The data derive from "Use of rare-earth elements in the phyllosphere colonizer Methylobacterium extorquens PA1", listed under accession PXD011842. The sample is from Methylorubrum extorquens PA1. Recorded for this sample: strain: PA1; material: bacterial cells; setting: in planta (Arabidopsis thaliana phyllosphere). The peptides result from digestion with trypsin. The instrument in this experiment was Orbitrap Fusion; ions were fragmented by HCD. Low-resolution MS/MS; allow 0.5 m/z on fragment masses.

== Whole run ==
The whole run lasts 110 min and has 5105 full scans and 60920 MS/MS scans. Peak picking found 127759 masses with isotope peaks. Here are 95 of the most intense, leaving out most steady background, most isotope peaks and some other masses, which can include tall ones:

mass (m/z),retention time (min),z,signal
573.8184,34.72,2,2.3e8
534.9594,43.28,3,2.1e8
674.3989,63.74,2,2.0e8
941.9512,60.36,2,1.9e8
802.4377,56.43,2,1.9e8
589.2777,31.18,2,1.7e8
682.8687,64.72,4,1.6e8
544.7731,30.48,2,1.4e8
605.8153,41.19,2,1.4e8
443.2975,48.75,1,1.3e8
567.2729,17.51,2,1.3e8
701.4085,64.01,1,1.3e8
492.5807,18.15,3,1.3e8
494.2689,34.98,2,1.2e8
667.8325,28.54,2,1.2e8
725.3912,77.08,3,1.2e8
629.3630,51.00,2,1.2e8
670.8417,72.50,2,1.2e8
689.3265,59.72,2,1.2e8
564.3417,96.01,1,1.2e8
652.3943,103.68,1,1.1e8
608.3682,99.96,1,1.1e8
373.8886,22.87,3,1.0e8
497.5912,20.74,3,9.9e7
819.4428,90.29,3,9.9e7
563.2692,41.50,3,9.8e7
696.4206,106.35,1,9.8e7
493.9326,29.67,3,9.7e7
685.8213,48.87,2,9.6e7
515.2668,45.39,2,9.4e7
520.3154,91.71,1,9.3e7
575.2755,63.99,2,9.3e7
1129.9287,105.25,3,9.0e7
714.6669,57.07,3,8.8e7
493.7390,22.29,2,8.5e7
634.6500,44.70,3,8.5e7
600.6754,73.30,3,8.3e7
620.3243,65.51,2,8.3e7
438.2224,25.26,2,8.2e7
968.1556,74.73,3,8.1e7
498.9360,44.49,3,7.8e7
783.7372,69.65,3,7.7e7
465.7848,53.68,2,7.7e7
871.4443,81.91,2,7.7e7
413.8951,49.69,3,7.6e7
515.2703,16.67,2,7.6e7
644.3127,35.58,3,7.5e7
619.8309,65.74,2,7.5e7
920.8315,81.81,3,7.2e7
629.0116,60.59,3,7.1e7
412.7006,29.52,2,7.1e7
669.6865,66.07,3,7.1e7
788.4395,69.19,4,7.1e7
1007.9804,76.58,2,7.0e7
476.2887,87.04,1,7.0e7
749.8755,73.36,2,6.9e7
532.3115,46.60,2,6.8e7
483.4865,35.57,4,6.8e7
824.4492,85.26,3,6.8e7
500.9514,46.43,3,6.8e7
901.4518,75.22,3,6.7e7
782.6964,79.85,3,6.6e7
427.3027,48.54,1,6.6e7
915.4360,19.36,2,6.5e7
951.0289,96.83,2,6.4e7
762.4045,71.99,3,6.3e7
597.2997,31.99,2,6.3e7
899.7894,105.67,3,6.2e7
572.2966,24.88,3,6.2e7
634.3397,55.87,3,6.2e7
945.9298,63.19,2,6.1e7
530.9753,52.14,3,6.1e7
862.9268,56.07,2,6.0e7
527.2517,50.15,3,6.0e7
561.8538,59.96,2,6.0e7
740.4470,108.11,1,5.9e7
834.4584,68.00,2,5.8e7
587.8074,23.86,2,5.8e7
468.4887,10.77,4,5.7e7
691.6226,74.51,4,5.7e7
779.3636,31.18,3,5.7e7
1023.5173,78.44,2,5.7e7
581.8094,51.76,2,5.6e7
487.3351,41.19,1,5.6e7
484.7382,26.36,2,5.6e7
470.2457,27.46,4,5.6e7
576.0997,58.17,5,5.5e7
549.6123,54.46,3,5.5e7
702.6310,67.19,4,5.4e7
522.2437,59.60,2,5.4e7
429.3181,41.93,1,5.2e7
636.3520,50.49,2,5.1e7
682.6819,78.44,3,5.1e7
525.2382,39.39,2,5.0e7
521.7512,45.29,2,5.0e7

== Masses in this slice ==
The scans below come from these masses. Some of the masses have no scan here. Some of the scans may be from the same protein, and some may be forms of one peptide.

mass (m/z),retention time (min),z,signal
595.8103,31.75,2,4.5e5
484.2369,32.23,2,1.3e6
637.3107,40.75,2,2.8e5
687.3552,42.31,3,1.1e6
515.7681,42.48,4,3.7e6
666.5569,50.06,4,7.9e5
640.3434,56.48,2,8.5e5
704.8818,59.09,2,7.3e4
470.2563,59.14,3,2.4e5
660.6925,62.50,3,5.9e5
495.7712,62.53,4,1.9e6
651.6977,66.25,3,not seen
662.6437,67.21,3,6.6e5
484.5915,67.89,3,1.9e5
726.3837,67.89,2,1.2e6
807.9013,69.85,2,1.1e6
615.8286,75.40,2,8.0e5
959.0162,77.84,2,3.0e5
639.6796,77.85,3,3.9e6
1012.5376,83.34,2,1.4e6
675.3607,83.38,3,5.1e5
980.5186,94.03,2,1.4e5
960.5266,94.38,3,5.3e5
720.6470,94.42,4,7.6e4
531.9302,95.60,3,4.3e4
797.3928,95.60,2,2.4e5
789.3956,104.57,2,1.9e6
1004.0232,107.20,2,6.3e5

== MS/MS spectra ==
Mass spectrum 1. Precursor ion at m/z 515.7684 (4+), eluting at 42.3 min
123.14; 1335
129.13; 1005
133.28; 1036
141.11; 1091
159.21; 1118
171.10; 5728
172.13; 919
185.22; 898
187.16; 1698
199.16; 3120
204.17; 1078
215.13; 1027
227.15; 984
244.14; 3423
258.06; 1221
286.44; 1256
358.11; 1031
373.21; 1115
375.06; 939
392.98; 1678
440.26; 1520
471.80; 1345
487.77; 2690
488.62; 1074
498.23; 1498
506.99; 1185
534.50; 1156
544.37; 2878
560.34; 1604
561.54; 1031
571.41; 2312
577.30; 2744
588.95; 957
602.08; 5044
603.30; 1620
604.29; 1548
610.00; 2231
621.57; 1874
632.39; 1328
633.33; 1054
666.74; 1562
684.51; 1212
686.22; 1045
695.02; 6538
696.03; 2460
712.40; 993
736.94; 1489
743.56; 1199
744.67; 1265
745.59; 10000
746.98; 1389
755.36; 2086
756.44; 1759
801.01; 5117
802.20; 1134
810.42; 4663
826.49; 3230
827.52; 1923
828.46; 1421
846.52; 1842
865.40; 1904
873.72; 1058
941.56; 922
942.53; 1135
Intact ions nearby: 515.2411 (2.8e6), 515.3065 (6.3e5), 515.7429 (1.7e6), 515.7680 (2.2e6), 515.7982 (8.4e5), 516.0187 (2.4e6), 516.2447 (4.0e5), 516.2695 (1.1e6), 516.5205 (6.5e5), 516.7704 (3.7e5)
Best candidate: VVDQETGEDLTEKLKAER (prob. 99%)
Marked peaks:
mz,ion
171.10,a2
199.16,b2
375.06,y3
571.41,b5
602.08,y10^2+
666.74,y11^2+
695.02,y12^2+
744.67,y6
745.59,y13^2+
801.01,y14-H2O^2+

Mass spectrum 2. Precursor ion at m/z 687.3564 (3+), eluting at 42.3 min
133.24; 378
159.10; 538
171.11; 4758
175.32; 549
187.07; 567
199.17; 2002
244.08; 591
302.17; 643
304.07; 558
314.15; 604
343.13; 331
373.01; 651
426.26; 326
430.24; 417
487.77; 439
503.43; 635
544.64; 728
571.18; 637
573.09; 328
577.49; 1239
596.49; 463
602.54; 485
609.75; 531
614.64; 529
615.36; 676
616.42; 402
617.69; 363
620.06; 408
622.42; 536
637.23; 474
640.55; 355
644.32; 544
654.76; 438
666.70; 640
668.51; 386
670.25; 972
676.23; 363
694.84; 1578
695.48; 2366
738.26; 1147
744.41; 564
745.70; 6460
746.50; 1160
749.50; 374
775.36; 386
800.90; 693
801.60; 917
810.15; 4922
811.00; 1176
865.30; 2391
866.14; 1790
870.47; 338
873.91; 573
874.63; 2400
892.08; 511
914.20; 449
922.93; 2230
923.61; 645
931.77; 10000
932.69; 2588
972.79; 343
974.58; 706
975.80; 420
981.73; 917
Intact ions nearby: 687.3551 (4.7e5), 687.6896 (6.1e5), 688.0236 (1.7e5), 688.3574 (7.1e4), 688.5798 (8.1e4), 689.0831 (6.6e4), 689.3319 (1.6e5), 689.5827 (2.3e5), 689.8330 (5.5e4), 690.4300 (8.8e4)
The same neutral mass as scan 1, at another charge and at about the same time. The peaks in common include that scan's b2, b5, y6, y12^2+ and y13^2+.
Best candidate: VVDQETGEDLTEKLKAER (prob. 99%)
Marked peaks:
mz,ion
171.11,a2
199.17,b2
304.07,y2
314.15,b3
503.43,y4
571.18,b5
694.84,y12^2+
744.41,y6
745.70,y13^2+
810.15,y14^2+
865.30,y15-H2O^2+ or y15-NH3^2+
873.91,y15^2+
922.93,y16-NH3^2+ or y16-H2O^2+
931.77,y16^2+
974.58,y8

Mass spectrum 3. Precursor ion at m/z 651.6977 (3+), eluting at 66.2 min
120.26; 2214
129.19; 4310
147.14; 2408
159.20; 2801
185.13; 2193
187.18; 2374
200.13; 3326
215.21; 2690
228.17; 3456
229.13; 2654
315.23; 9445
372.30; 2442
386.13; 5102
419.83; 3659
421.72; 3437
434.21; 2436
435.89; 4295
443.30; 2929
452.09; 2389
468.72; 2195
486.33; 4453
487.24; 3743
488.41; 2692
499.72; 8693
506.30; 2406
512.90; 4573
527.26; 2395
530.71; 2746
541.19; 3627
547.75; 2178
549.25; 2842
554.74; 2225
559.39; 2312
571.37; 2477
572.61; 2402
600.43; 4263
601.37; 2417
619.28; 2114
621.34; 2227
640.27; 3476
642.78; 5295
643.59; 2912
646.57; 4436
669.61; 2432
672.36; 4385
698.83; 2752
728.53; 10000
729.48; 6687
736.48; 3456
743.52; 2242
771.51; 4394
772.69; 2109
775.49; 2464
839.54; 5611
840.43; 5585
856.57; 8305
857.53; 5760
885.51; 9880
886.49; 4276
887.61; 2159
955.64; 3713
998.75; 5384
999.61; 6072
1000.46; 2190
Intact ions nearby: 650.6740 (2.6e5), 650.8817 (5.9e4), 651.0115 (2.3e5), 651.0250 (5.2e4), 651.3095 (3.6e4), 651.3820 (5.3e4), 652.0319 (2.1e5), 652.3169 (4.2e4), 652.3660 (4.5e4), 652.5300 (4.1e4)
Best candidate: ERLGDTVNLVQGALTAPAK (prob. 99%)
Marked peaks:
mz,ion
129.19,y1-H2O
147.14,y1
200.13,b3^2+ or y2-H2O
315.23,y3
443.30,b8^2+
499.72,b9^2+
549.25,b10^2+
571.37,b5
600.43,y6
672.36,b6
728.53,y8
771.51,b7
772.69,b7 isotope
775.49,b15-H2O^2+
856.57,y9
857.53,y9 isotope
885.51,b8
886.49,b8 isotope
955.64,y10

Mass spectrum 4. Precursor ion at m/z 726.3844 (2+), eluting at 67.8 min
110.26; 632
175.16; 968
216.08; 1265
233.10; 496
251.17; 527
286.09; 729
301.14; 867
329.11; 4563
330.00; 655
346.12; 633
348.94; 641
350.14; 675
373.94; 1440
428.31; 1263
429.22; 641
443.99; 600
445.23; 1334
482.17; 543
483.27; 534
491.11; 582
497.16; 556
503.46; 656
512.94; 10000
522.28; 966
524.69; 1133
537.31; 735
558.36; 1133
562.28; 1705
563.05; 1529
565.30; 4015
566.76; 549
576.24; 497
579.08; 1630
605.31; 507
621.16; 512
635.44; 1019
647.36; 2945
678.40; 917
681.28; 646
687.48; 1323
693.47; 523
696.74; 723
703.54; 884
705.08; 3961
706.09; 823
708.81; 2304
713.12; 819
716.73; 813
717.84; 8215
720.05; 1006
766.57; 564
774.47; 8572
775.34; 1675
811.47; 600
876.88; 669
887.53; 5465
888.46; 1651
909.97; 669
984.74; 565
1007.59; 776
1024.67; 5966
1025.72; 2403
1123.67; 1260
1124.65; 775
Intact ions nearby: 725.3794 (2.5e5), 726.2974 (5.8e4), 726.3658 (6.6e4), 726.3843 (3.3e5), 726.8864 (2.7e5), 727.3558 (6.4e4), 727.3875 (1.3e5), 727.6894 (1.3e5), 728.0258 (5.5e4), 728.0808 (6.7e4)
Best candidate: [Carbamyl]-DGLVHISELAAQR (prob. 85%); alternatively other (prob. 15%)
Marked peaks:
mz,ion
175.16,y1
216.08,b2
286.09,y2-NH3
301.14,a3
329.11,b3
428.31,b4
445.23,y4
512.94,y9^2+
537.31,a5
558.36,y5
562.28,y10^2+
565.30,b5
647.36,y12^2+
678.40,b6
687.48,y6
717.84,prec-H2O^2+
774.47,y7
775.34,y7 isotope
887.53,y8
888.46,y8 isotope
1024.67,y9
1025.72,y9 isotope
1123.67,y10
1124.65,y10 isotope

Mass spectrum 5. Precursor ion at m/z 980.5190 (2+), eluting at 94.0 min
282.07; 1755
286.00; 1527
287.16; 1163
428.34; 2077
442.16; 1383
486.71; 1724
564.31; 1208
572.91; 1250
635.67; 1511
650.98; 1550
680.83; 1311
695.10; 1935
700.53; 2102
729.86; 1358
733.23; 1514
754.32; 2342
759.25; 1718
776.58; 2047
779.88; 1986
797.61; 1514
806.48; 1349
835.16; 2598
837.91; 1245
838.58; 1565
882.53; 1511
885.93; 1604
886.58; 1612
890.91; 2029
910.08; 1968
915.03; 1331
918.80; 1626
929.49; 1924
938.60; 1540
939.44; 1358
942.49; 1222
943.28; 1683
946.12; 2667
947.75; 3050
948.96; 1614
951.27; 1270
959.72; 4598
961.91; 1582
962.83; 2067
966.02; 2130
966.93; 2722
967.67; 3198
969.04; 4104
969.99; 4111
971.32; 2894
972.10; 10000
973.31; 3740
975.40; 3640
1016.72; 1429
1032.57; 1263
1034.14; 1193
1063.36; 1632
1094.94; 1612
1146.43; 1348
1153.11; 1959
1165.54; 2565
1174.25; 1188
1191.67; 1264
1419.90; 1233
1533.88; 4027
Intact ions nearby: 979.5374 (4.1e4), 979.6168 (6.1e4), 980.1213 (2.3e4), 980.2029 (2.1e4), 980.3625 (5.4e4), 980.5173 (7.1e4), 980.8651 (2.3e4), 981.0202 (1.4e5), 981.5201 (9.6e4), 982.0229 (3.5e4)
Best candidate: no peptide assigned

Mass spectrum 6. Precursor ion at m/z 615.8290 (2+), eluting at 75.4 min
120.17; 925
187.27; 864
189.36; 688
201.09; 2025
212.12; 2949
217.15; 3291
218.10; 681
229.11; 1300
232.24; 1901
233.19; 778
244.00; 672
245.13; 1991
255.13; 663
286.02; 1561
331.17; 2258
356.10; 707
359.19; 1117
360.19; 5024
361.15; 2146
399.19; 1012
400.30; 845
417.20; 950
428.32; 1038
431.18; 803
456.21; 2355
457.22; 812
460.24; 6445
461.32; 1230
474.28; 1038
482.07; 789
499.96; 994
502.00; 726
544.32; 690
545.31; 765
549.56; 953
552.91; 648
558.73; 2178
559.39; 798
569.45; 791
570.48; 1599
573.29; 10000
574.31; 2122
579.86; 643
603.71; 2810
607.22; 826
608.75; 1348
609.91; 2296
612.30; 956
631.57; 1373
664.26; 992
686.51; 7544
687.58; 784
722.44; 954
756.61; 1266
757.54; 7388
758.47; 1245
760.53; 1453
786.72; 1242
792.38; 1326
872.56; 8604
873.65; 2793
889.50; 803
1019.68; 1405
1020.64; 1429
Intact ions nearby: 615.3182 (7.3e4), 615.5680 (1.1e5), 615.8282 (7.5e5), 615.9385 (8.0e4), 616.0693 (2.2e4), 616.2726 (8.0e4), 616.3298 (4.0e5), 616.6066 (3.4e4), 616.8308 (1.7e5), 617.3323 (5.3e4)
Best candidate: GGPFDAILVEGR (prob. 99%)
Marked peaks:
mz,ion
120.17,imm. F
212.12,b3
232.24,y2
331.17,a4
359.19,b4
456.21,b5-H2O
457.22,b5-H2O isotope
460.24,y4
461.32,y4 isotope
474.28,b5
545.31,b6
573.29,y5
574.31,y5 isotope
607.22,prec-H2O^2+
686.51,y6
687.58,y6 isotope
757.54,y7
758.47,y7 isotope
872.56,y8
873.65,y8 isotope
1019.68,y9

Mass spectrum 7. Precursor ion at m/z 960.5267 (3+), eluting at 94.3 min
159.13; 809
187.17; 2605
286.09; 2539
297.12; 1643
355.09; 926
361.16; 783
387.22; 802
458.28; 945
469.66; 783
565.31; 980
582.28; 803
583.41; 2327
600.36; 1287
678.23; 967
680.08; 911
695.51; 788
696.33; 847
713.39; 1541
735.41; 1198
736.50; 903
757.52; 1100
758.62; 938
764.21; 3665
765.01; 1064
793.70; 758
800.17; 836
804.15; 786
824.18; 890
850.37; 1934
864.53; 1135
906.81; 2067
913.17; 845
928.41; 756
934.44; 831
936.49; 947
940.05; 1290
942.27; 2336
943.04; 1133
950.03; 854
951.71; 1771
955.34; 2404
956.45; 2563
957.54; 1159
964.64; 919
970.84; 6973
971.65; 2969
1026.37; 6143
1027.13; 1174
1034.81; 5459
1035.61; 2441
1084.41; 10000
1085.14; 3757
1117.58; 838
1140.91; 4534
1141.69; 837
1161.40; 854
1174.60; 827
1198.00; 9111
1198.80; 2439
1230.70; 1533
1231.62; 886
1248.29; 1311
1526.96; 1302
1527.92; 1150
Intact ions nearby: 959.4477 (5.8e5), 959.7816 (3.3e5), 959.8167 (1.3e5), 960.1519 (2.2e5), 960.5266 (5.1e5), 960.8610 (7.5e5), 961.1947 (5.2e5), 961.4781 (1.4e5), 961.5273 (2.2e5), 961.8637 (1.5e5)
Best candidate: LGDTVNLVQGALTAPAKGGPFDAILVEGR (prob. 99%)
Marked peaks:
mz,ion
286.09,b3
361.16,y3
387.22,b4
458.28,a5
582.28,b6-H2O
600.36,b6
680.08,y13^2+
695.51,b7-H2O
696.33,b7-NH3
713.39,b7
757.52,y7
764.21,y15^2+
850.37,y17^2+
906.81,y18^2+
942.27,y19^2+
970.84,y20^2+
1034.81,y21^2+
1084.41,y22^2+
1140.91,y23^2+
1198.00,y24^2+
1230.70,y12
1231.62,y12 isotope
1526.96,y15
1527.92,y15 isotope

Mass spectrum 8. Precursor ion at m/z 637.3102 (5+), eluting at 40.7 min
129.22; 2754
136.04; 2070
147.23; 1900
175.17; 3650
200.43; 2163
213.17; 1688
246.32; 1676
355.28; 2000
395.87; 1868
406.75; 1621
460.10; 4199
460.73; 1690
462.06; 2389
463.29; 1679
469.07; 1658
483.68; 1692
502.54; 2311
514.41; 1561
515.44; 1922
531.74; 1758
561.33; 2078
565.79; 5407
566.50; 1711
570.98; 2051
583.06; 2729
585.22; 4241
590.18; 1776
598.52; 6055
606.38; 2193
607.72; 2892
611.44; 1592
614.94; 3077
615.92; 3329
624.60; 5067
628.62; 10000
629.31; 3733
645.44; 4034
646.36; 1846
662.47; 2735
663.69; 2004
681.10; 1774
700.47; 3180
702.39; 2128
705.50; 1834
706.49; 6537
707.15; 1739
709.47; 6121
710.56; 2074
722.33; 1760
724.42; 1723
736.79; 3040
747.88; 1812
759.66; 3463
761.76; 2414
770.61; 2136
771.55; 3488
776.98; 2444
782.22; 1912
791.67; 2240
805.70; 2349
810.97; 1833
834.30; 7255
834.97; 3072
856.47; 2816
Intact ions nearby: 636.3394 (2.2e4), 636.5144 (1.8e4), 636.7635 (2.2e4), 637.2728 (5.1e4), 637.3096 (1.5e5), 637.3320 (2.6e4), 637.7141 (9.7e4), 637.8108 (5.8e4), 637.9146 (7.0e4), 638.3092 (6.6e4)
Best candidate: no reliable match

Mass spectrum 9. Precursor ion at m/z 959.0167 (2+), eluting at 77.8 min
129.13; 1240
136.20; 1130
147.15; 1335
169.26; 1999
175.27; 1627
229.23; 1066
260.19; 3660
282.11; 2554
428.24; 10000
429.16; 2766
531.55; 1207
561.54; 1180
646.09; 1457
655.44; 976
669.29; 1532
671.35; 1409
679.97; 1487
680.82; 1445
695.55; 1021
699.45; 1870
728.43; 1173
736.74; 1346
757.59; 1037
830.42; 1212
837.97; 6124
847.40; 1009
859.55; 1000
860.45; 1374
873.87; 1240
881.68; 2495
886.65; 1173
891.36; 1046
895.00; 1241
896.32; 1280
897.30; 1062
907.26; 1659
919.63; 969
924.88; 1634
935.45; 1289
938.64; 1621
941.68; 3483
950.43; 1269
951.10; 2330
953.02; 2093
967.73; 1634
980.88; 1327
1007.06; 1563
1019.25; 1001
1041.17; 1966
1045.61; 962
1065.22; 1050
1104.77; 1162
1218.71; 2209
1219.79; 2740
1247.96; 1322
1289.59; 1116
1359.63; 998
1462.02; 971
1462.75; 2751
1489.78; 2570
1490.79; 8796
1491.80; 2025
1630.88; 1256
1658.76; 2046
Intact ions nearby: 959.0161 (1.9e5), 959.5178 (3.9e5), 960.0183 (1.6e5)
Best candidate: AGDAFGARPLFDASLPALK (prob. 90%)
Marked peaks:
mz,ion
129.13,b2 or y1-H2O
147.15,y1
260.19,y2
428.24,y4
429.16,y4 isotope
699.45,y7
728.43,b8-H2O or y14^2+
837.97,y16^2+
895.00,y17^2+
1218.71,b12
1289.59,b13
1359.63,b14-NH3
1489.78,b15

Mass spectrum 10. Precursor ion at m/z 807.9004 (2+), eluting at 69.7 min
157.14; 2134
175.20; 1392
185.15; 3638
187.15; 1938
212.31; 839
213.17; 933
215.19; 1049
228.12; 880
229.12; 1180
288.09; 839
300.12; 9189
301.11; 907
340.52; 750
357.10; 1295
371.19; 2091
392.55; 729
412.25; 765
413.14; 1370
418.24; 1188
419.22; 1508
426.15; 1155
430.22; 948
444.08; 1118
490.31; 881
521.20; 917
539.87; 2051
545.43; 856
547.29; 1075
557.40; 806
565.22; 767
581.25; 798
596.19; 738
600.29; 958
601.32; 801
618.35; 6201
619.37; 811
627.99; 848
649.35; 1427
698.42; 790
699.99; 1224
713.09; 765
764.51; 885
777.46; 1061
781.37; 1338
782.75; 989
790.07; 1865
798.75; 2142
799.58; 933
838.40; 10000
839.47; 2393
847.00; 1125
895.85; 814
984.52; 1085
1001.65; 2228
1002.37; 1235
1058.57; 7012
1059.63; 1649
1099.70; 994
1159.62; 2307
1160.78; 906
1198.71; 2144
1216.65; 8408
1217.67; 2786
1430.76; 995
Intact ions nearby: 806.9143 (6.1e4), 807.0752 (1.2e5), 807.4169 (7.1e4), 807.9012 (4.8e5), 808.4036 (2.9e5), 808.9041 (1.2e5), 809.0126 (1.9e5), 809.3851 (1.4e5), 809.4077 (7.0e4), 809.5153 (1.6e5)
Best candidate: ALDVGTGYGYGAAMLR (prob. 99%)
Marked peaks:
mz,ion
157.14,a2 or y1-H2O
175.20,y1
185.15,b2
288.09,y2
300.12,b3
371.19,a4
419.22,y3
490.31,y4
557.40,b6
596.19,b7-H2O
618.35,y6
619.37,y6 isotope
777.46,b8
781.37,y7
798.75,prec-H2O^2+
838.40,y8
839.47,y8 isotope
984.52,y9-NH3
1001.65,y9
1058.57,y10
1059.63,y10 isotope
1159.62,y11
1160.78,y11 isotope
1216.65,y12
1217.67,y12 isotope
1430.76,y14

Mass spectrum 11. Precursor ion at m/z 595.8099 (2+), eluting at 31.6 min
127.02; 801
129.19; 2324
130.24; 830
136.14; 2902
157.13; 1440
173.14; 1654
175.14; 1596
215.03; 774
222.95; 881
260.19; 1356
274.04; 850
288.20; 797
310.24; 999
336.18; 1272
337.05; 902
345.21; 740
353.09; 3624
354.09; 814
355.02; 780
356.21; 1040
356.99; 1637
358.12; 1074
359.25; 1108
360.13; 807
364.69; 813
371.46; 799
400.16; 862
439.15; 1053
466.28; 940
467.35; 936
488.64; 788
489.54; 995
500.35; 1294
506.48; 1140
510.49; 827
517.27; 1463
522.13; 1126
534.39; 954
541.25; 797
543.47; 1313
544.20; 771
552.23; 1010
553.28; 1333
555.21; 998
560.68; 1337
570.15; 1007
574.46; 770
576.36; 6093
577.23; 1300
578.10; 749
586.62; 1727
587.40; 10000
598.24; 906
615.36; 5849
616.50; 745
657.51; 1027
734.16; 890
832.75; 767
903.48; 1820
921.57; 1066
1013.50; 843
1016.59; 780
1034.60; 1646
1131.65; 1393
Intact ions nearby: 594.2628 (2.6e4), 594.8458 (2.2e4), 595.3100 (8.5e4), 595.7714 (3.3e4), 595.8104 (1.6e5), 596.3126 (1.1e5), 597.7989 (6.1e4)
Best candidate: RLMVDC[Carbamidomethyl]QLR (prob. 99%)
Marked peaks:
mz,ion
129.19,a1
157.13,y1-H2O
175.14,y1
288.20,y2
500.35,b4
576.36,y4
577.23,y4 isotope
615.36,b5
616.50,b5 isotope
903.48,b7
921.57,y7
1034.60,y8

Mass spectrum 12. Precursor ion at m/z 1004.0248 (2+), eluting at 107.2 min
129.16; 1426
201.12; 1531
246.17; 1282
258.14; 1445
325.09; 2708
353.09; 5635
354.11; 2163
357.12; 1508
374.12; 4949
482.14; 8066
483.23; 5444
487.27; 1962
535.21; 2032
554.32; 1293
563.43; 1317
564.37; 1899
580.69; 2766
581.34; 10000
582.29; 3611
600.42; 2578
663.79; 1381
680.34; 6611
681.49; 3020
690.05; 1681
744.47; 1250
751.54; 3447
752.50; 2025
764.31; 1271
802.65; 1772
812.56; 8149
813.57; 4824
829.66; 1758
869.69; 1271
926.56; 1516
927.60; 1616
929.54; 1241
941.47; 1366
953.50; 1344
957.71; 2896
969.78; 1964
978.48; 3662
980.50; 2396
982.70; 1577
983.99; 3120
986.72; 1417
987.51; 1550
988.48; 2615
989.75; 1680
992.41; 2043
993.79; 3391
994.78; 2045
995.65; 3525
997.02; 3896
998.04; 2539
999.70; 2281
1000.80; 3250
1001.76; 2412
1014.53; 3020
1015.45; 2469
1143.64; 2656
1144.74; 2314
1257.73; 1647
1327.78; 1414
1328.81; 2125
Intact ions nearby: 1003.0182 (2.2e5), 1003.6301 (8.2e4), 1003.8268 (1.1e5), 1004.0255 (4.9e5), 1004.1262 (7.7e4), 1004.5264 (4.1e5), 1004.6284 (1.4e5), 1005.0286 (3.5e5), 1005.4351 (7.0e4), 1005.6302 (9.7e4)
Best candidate: [Gln->pyro-Glu]-QLGAEVVALESDPDLIGAAR (prob. 99%)
Marked peaks:
mz,ion
246.17,y2
325.09,a4
353.09,b4
374.12,y4
482.14,b5
487.27,y5
563.43,b6-H2O or y11-H2O^2+
564.37,b6-NH3
581.34,b6
582.29,b6 isotope
600.42,y6
680.34,b7
681.49,b7 isotope
751.54,b8
752.50,b8 isotope
812.56,y8
813.57,y8 isotope
927.60,y9
993.79,b10
994.78,b10 isotope
1014.53,y10
1015.45,y10 isotope
1143.64,y11
1144.74,y11 isotope
1327.78,y13

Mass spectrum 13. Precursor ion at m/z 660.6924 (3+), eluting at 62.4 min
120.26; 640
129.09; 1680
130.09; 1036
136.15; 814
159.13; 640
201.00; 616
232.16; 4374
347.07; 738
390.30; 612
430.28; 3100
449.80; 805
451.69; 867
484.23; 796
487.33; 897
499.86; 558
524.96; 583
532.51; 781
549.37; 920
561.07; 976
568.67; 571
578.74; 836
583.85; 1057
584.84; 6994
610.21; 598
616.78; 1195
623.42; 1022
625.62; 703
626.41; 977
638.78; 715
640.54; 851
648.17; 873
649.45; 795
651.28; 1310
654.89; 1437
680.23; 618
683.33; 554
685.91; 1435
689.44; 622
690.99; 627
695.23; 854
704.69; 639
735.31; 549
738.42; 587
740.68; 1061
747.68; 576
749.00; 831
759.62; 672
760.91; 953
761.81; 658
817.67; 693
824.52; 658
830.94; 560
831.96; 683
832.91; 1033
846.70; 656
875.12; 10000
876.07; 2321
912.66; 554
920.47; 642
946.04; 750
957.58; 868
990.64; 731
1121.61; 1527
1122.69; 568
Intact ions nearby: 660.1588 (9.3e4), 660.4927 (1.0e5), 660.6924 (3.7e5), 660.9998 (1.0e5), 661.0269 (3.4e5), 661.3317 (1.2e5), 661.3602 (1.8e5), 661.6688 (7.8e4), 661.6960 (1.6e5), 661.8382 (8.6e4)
Best candidate: VEVRPQALLDQLRDDGR (prob. 99%)
Marked peaks:
mz,ion
232.16,y2
347.07,y3
430.28,y7^2+
484.23,b4
583.85,b15^3+
584.84,y15^3+
625.62,b11^2+
654.89,prec-H2O^3+
749.00,y13^2+
817.67,b14^2+
875.12,b15^2+
1121.61,b10
1122.69,b10 isotope

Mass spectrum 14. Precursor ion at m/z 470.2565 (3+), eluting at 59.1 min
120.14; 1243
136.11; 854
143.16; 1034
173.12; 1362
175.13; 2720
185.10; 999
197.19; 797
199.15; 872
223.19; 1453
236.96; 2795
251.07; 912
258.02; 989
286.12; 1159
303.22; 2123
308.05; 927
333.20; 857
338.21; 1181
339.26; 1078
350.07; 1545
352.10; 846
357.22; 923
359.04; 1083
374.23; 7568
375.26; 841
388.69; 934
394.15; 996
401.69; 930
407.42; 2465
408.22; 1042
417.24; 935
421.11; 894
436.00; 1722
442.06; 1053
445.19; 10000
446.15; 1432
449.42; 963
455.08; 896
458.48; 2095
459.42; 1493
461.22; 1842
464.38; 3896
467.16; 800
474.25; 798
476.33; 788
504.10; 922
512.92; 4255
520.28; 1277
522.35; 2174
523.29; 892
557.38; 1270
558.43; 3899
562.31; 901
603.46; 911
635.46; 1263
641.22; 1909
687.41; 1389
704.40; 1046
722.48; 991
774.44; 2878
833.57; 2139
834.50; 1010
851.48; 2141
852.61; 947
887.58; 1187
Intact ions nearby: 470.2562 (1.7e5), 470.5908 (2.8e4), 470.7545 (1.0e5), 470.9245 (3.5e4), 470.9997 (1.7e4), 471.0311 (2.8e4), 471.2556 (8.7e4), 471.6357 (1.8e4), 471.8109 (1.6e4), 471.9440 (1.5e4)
Against scan 4, the neutral mass is about 43.01 Da lighter. The peaks in common include that scan's y1, y4, y5, y6, y7, y8, y9^2+ and y10^2+. Shifted by that mass: that scan's b2 to 173.12, b5 to 522.35, b6 to 635.46.
Best candidate: DGLVHISELAAQR (prob. 99%)
Marked peaks:
mz,ion
173.12,b2
175.13,y1
223.19,y4^2+
303.22,y2
357.22,y3-NH3 or a4
374.23,y3
375.26,y3 isotope
445.19,y4
446.15,y4 isotope
464.38,prec-H2O^3+
512.92,y9^2+
522.35,b5
523.29,b5 isotope
558.43,y5
562.31,y10^2+
635.46,b6
687.41,y6
704.40,b7-H2O
722.48,b7
774.44,y7
851.48,b8
852.61,b8 isotope
887.58,y8

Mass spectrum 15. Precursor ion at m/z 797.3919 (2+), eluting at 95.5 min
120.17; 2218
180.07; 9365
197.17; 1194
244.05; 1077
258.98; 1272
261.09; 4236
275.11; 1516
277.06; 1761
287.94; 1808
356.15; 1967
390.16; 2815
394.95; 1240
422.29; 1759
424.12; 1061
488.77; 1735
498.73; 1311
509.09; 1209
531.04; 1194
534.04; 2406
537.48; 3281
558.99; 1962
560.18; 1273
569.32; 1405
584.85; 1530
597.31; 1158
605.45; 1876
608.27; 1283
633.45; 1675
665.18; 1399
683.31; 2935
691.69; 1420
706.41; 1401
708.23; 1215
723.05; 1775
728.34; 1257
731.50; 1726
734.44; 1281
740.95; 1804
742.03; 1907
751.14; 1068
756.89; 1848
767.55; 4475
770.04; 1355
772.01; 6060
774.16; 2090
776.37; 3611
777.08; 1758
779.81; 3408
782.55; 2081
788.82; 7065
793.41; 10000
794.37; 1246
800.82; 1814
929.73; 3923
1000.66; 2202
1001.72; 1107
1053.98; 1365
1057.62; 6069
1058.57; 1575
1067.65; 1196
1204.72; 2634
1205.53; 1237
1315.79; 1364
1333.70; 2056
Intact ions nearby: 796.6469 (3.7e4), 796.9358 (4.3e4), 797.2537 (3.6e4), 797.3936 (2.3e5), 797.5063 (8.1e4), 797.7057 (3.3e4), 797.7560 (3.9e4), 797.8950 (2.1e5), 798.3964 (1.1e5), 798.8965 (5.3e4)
Best candidate: IM[Oxidation]EFGAFVNFFGAK (prob. 99%)
Marked peaks:
mz,ion
120.17,imm. F
261.09,b2
275.11,y3
390.16,b3
422.29,y4
537.48,b4
569.32,y5
665.18,b6
683.31,y6
740.95,y13^2+
782.55,y7
788.82,prec-H2O^2+
929.73,y8
1000.66,y9
1001.72,y9 isotope
1057.62,y10
1058.57,y10 isotope
1204.72,y11
1205.53,y11 isotope
1315.79,y12-H2O
1333.70,y12

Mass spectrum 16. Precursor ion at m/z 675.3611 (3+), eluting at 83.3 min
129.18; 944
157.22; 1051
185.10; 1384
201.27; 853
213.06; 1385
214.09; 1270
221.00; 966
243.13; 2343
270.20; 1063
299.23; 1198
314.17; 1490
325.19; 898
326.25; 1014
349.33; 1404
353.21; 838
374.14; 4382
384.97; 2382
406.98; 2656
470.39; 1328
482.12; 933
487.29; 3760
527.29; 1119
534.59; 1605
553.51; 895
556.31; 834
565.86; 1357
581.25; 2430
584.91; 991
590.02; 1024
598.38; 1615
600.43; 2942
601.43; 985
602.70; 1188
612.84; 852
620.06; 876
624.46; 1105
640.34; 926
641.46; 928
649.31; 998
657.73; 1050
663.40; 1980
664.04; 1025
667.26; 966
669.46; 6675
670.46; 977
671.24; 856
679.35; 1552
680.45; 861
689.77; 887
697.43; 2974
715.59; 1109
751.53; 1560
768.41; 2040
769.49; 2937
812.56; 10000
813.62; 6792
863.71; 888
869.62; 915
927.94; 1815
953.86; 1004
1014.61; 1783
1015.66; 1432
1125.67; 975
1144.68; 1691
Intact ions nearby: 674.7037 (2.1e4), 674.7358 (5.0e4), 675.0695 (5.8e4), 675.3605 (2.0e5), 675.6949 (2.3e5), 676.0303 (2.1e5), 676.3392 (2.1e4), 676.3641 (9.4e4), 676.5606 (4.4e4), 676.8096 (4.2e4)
Against scan 12, the neutral mass is about 17.03 Da heavier. Recurring here: that scan's y4, y5, y6, y8 and y10. Moved by the same mass: that scan's b6 to 598.38, b7 to 697.43, b8 to 768.41.
Best candidate: QLGAEVVALESDPDLIGAAR (prob. 99%)
Marked peaks:
mz,ion
299.23,b3
353.21,b4-NH3
374.14,y4
406.98,y8^2+
487.29,y5
598.38,b6
600.43,y6
601.43,y6 isotope
669.46,prec-H2O^3+
697.43,b7
715.59,y7
768.41,b8
769.49,b15^2+
812.56,y8
813.62,y8 isotope
863.71,y17^2+
1014.61,y10
1015.66,y10 isotope

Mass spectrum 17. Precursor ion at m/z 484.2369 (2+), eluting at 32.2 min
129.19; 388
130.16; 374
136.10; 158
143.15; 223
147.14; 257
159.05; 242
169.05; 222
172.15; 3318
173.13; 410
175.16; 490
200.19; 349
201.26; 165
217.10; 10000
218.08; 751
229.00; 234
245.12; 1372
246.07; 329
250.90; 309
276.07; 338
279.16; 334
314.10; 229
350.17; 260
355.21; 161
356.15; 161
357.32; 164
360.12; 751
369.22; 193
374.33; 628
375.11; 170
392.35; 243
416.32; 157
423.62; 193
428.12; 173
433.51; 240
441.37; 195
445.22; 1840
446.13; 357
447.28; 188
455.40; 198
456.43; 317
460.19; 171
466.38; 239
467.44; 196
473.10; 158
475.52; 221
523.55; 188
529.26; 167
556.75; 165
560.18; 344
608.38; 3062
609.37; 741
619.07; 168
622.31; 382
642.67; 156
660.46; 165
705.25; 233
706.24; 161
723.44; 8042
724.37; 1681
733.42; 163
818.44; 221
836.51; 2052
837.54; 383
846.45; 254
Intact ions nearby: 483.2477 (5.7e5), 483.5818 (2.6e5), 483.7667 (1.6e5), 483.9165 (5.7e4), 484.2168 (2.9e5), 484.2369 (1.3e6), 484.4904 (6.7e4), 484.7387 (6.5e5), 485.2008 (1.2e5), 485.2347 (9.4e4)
Best candidate: MLDYAQAR (prob. 99%)
Marked peaks:
mz,ion
175.16,y1
217.10,a2
245.12,b2
360.12,b3
374.33,y3
445.22,y4
446.13,y4 isotope
608.38,y5
609.37,y5 isotope
723.44,y6
724.37,y6 isotope
818.44,y7-H2O
836.51,y7
837.54,y7 isotope

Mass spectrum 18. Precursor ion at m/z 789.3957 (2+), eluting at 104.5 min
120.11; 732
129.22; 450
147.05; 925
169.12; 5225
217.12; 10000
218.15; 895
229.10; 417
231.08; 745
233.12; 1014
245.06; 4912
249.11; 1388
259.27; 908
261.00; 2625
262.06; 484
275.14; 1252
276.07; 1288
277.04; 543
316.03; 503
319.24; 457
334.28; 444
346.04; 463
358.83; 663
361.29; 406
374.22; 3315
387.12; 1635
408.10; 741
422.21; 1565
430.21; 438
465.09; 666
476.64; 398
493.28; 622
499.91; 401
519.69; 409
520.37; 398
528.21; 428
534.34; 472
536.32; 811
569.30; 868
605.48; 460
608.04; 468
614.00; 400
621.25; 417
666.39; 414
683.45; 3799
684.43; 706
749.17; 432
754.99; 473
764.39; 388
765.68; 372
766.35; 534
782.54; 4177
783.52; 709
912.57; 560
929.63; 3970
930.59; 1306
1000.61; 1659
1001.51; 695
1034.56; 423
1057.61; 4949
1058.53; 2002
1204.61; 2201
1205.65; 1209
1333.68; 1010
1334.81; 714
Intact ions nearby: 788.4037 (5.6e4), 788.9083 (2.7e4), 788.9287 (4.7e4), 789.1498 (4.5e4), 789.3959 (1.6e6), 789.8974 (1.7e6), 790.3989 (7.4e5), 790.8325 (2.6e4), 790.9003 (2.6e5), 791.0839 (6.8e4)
Compared with scan 15, this peptide measures about 15.99 Da lighter. The peaks in common include that scan's y5, y6, y7, y8, y9, y10, y11 and y12. Moved by the same mass: scan 15's b2 to 245.06, b3 to 374.22.
Best candidate: IMEFGAFVNFFGAK (prob. 99%)
Marked peaks:
mz,ion
120.11,imm. F
147.05,y1
217.12,a2
218.15,y2
245.06,b2
275.14,y3
374.22,b3
422.21,y4
493.28,a4
569.30,y5
621.25,a6
666.39,y6-NH3
683.45,y6
684.43,y6 isotope
764.39,y7-H2O
782.54,y7
783.52,y7 isotope
912.57,y8-NH3
929.63,y8
930.59,y8 isotope
1000.61,y9
1001.51,y9 isotope
1057.61,y10
1058.53,y10 isotope
1204.61,y11
1205.65,y11 isotope
1333.68,y12
1334.81,y12 isotope

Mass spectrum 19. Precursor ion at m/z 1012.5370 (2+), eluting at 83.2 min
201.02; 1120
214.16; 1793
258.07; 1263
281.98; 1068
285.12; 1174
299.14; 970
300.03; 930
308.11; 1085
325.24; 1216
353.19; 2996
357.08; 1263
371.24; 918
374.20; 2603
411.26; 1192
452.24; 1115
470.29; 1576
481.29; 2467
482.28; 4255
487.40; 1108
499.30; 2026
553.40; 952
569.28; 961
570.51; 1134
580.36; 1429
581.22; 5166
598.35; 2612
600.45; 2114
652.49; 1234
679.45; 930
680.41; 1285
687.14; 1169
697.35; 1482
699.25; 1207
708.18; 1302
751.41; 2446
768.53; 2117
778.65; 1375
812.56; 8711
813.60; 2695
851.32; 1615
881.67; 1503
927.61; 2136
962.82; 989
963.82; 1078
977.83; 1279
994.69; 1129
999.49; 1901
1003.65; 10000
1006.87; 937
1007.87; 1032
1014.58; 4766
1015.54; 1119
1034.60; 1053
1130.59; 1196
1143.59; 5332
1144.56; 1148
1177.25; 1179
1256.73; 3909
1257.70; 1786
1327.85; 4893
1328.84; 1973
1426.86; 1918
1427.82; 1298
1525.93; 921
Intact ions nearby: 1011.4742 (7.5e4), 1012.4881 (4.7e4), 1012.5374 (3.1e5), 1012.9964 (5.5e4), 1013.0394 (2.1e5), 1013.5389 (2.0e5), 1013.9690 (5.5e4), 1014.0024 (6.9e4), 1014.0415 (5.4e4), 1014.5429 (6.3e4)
The same neutral mass as scan 16, in a different charge state and at about the same time. The peaks in common include scan 16's b6, b7, b8, y4, y5, y6, y8 and y10.
Best candidate: QLGAEVVALESDPDLIGAAR (prob. 99%)
Marked peaks:
mz,ion
214.16,a2
299.14,b3
353.19,b4-NH3
374.20,y4
481.29,b5-H2O
482.28,b5-NH3
487.40,y5
499.30,b5
580.36,b6-H2O
581.22,b6-NH3
598.35,b6
600.45,y6
679.45,b7-H2O
680.41,b7-NH3
697.35,b7
751.41,b8-NH3
768.53,b8
812.56,y8
813.60,y8 isotope
881.67,b9
927.61,y9
1003.65,prec-H2O^2+
1014.58,y10
1015.54,y10 isotope
1143.59,y11
1144.56,y11 isotope
1256.73,y12
1257.70,y12 isotope
1327.85,y13
1328.84,y13 isotope
1426.86,y14
1427.82,y14 isotope
1525.93,y15

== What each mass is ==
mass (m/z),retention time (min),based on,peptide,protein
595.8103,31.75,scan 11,RLMVDC[Carbamidomethyl]QLR,Protein-L-isoaspartate O-methyltransferase (A0AAX3WEX1)
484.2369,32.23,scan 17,MLDYAQAR,Protein-L-isoaspartate O-methyltransferase (A0AAX3WEX1)
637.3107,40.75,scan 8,unknown,-
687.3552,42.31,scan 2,VVDQETGEDLTEKLKAER,pnp
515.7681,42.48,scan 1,VVDQETGEDLTEKLKAER,pnp
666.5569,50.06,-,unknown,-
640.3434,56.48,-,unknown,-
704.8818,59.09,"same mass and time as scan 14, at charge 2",DGLVHISELAAQR,pnp
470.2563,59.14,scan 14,DGLVHISELAAQR,pnp
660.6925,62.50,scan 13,VEVRPQALLDQLRDDGR,Protein-L-isoaspartate O-methyltransferase (A0AAX3WEX1)
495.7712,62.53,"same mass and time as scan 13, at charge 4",VEVRPQALLDQLRDDGR,Protein-L-isoaspartate O-methyltransferase (A0AAX3WEX1)
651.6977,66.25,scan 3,ERLGDTVNLVQGALTAPAK,Protein-L-isoaspartate O-methyltransferase (A0AAX3WEX1)
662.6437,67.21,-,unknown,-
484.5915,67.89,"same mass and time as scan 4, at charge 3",[Carbamyl]-DGLVHISELAAQR,pnp
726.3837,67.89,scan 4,[Carbamyl]-DGLVHISELAAQR,pnp
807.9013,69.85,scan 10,ALDVGTGYGYGAAMLR,Protein-L-isoaspartate O-methyltransferase (A0AAX3WEX1)
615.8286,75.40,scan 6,GGPFDAILVEGR,Protein-L-isoaspartate O-methyltransferase (A0AAX3WEX1)
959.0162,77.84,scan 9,AGDAFGARPLFDASLPALK,Protein-L-isoaspartate O-methyltransferase (A0AAX3WEX1)
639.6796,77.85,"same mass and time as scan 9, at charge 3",AGDAFGARPLFDASLPALK,Protein-L-isoaspartate O-methyltransferase (A0AAX3WEX1)
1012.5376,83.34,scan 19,QLGAEVVALESDPDLIGAAR,Protein-L-isoaspartate O-methyltransferase (A0AAX3WEX1)
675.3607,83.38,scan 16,QLGAEVVALESDPDLIGAAR,Protein-L-isoaspartate O-methyltransferase (A0AAX3WEX1)
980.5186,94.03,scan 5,unknown,-
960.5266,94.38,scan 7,LGDTVNLVQGALTAPAKGGPFDAILVEGR,Protein-L-isoaspartate O-methyltransferase (A0AAX3WEX1)
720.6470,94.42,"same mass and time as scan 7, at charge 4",LGDTVNLVQGALTAPAKGGPFDAILVEGR,Protein-L-isoaspartate O-methyltransferase (A0AAX3WEX1)
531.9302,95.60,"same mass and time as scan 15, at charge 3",IM[Oxidation]EFGAFVNFFGAK,pnp
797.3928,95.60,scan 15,IM[Oxidation]EFGAFVNFFGAK,pnp
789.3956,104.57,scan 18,IMEFGAFVNFFGAK,pnp
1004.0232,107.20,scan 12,[Gln->pyro-Glu]-QLGAEVVALESDPDLIGAAR,Protein-L-isoaspartate O-methyltransferase (A0AAX3WEX1)

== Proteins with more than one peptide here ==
- Scans 1, 2, 4, 14, 15 and 18: 3 peptides of Polyribonucleotide nucleotidyltransferase (pnp, A9W8P8, Methylorubrum extorquens). These scans cover residues 633-659 and 692-709 of its 745 residues.
- Scans 3, 6, 7, 9, 10, 11, 12, 13, 16, 17 and 19: 9 peptides of Protein-L-isoaspartate O-methyltransferase (KEC54_26855, A0AAX3WEX1, Methylorubrum extorquens). These scans cover residues 1-17, 86-169 and 188-206 of its 216 residues.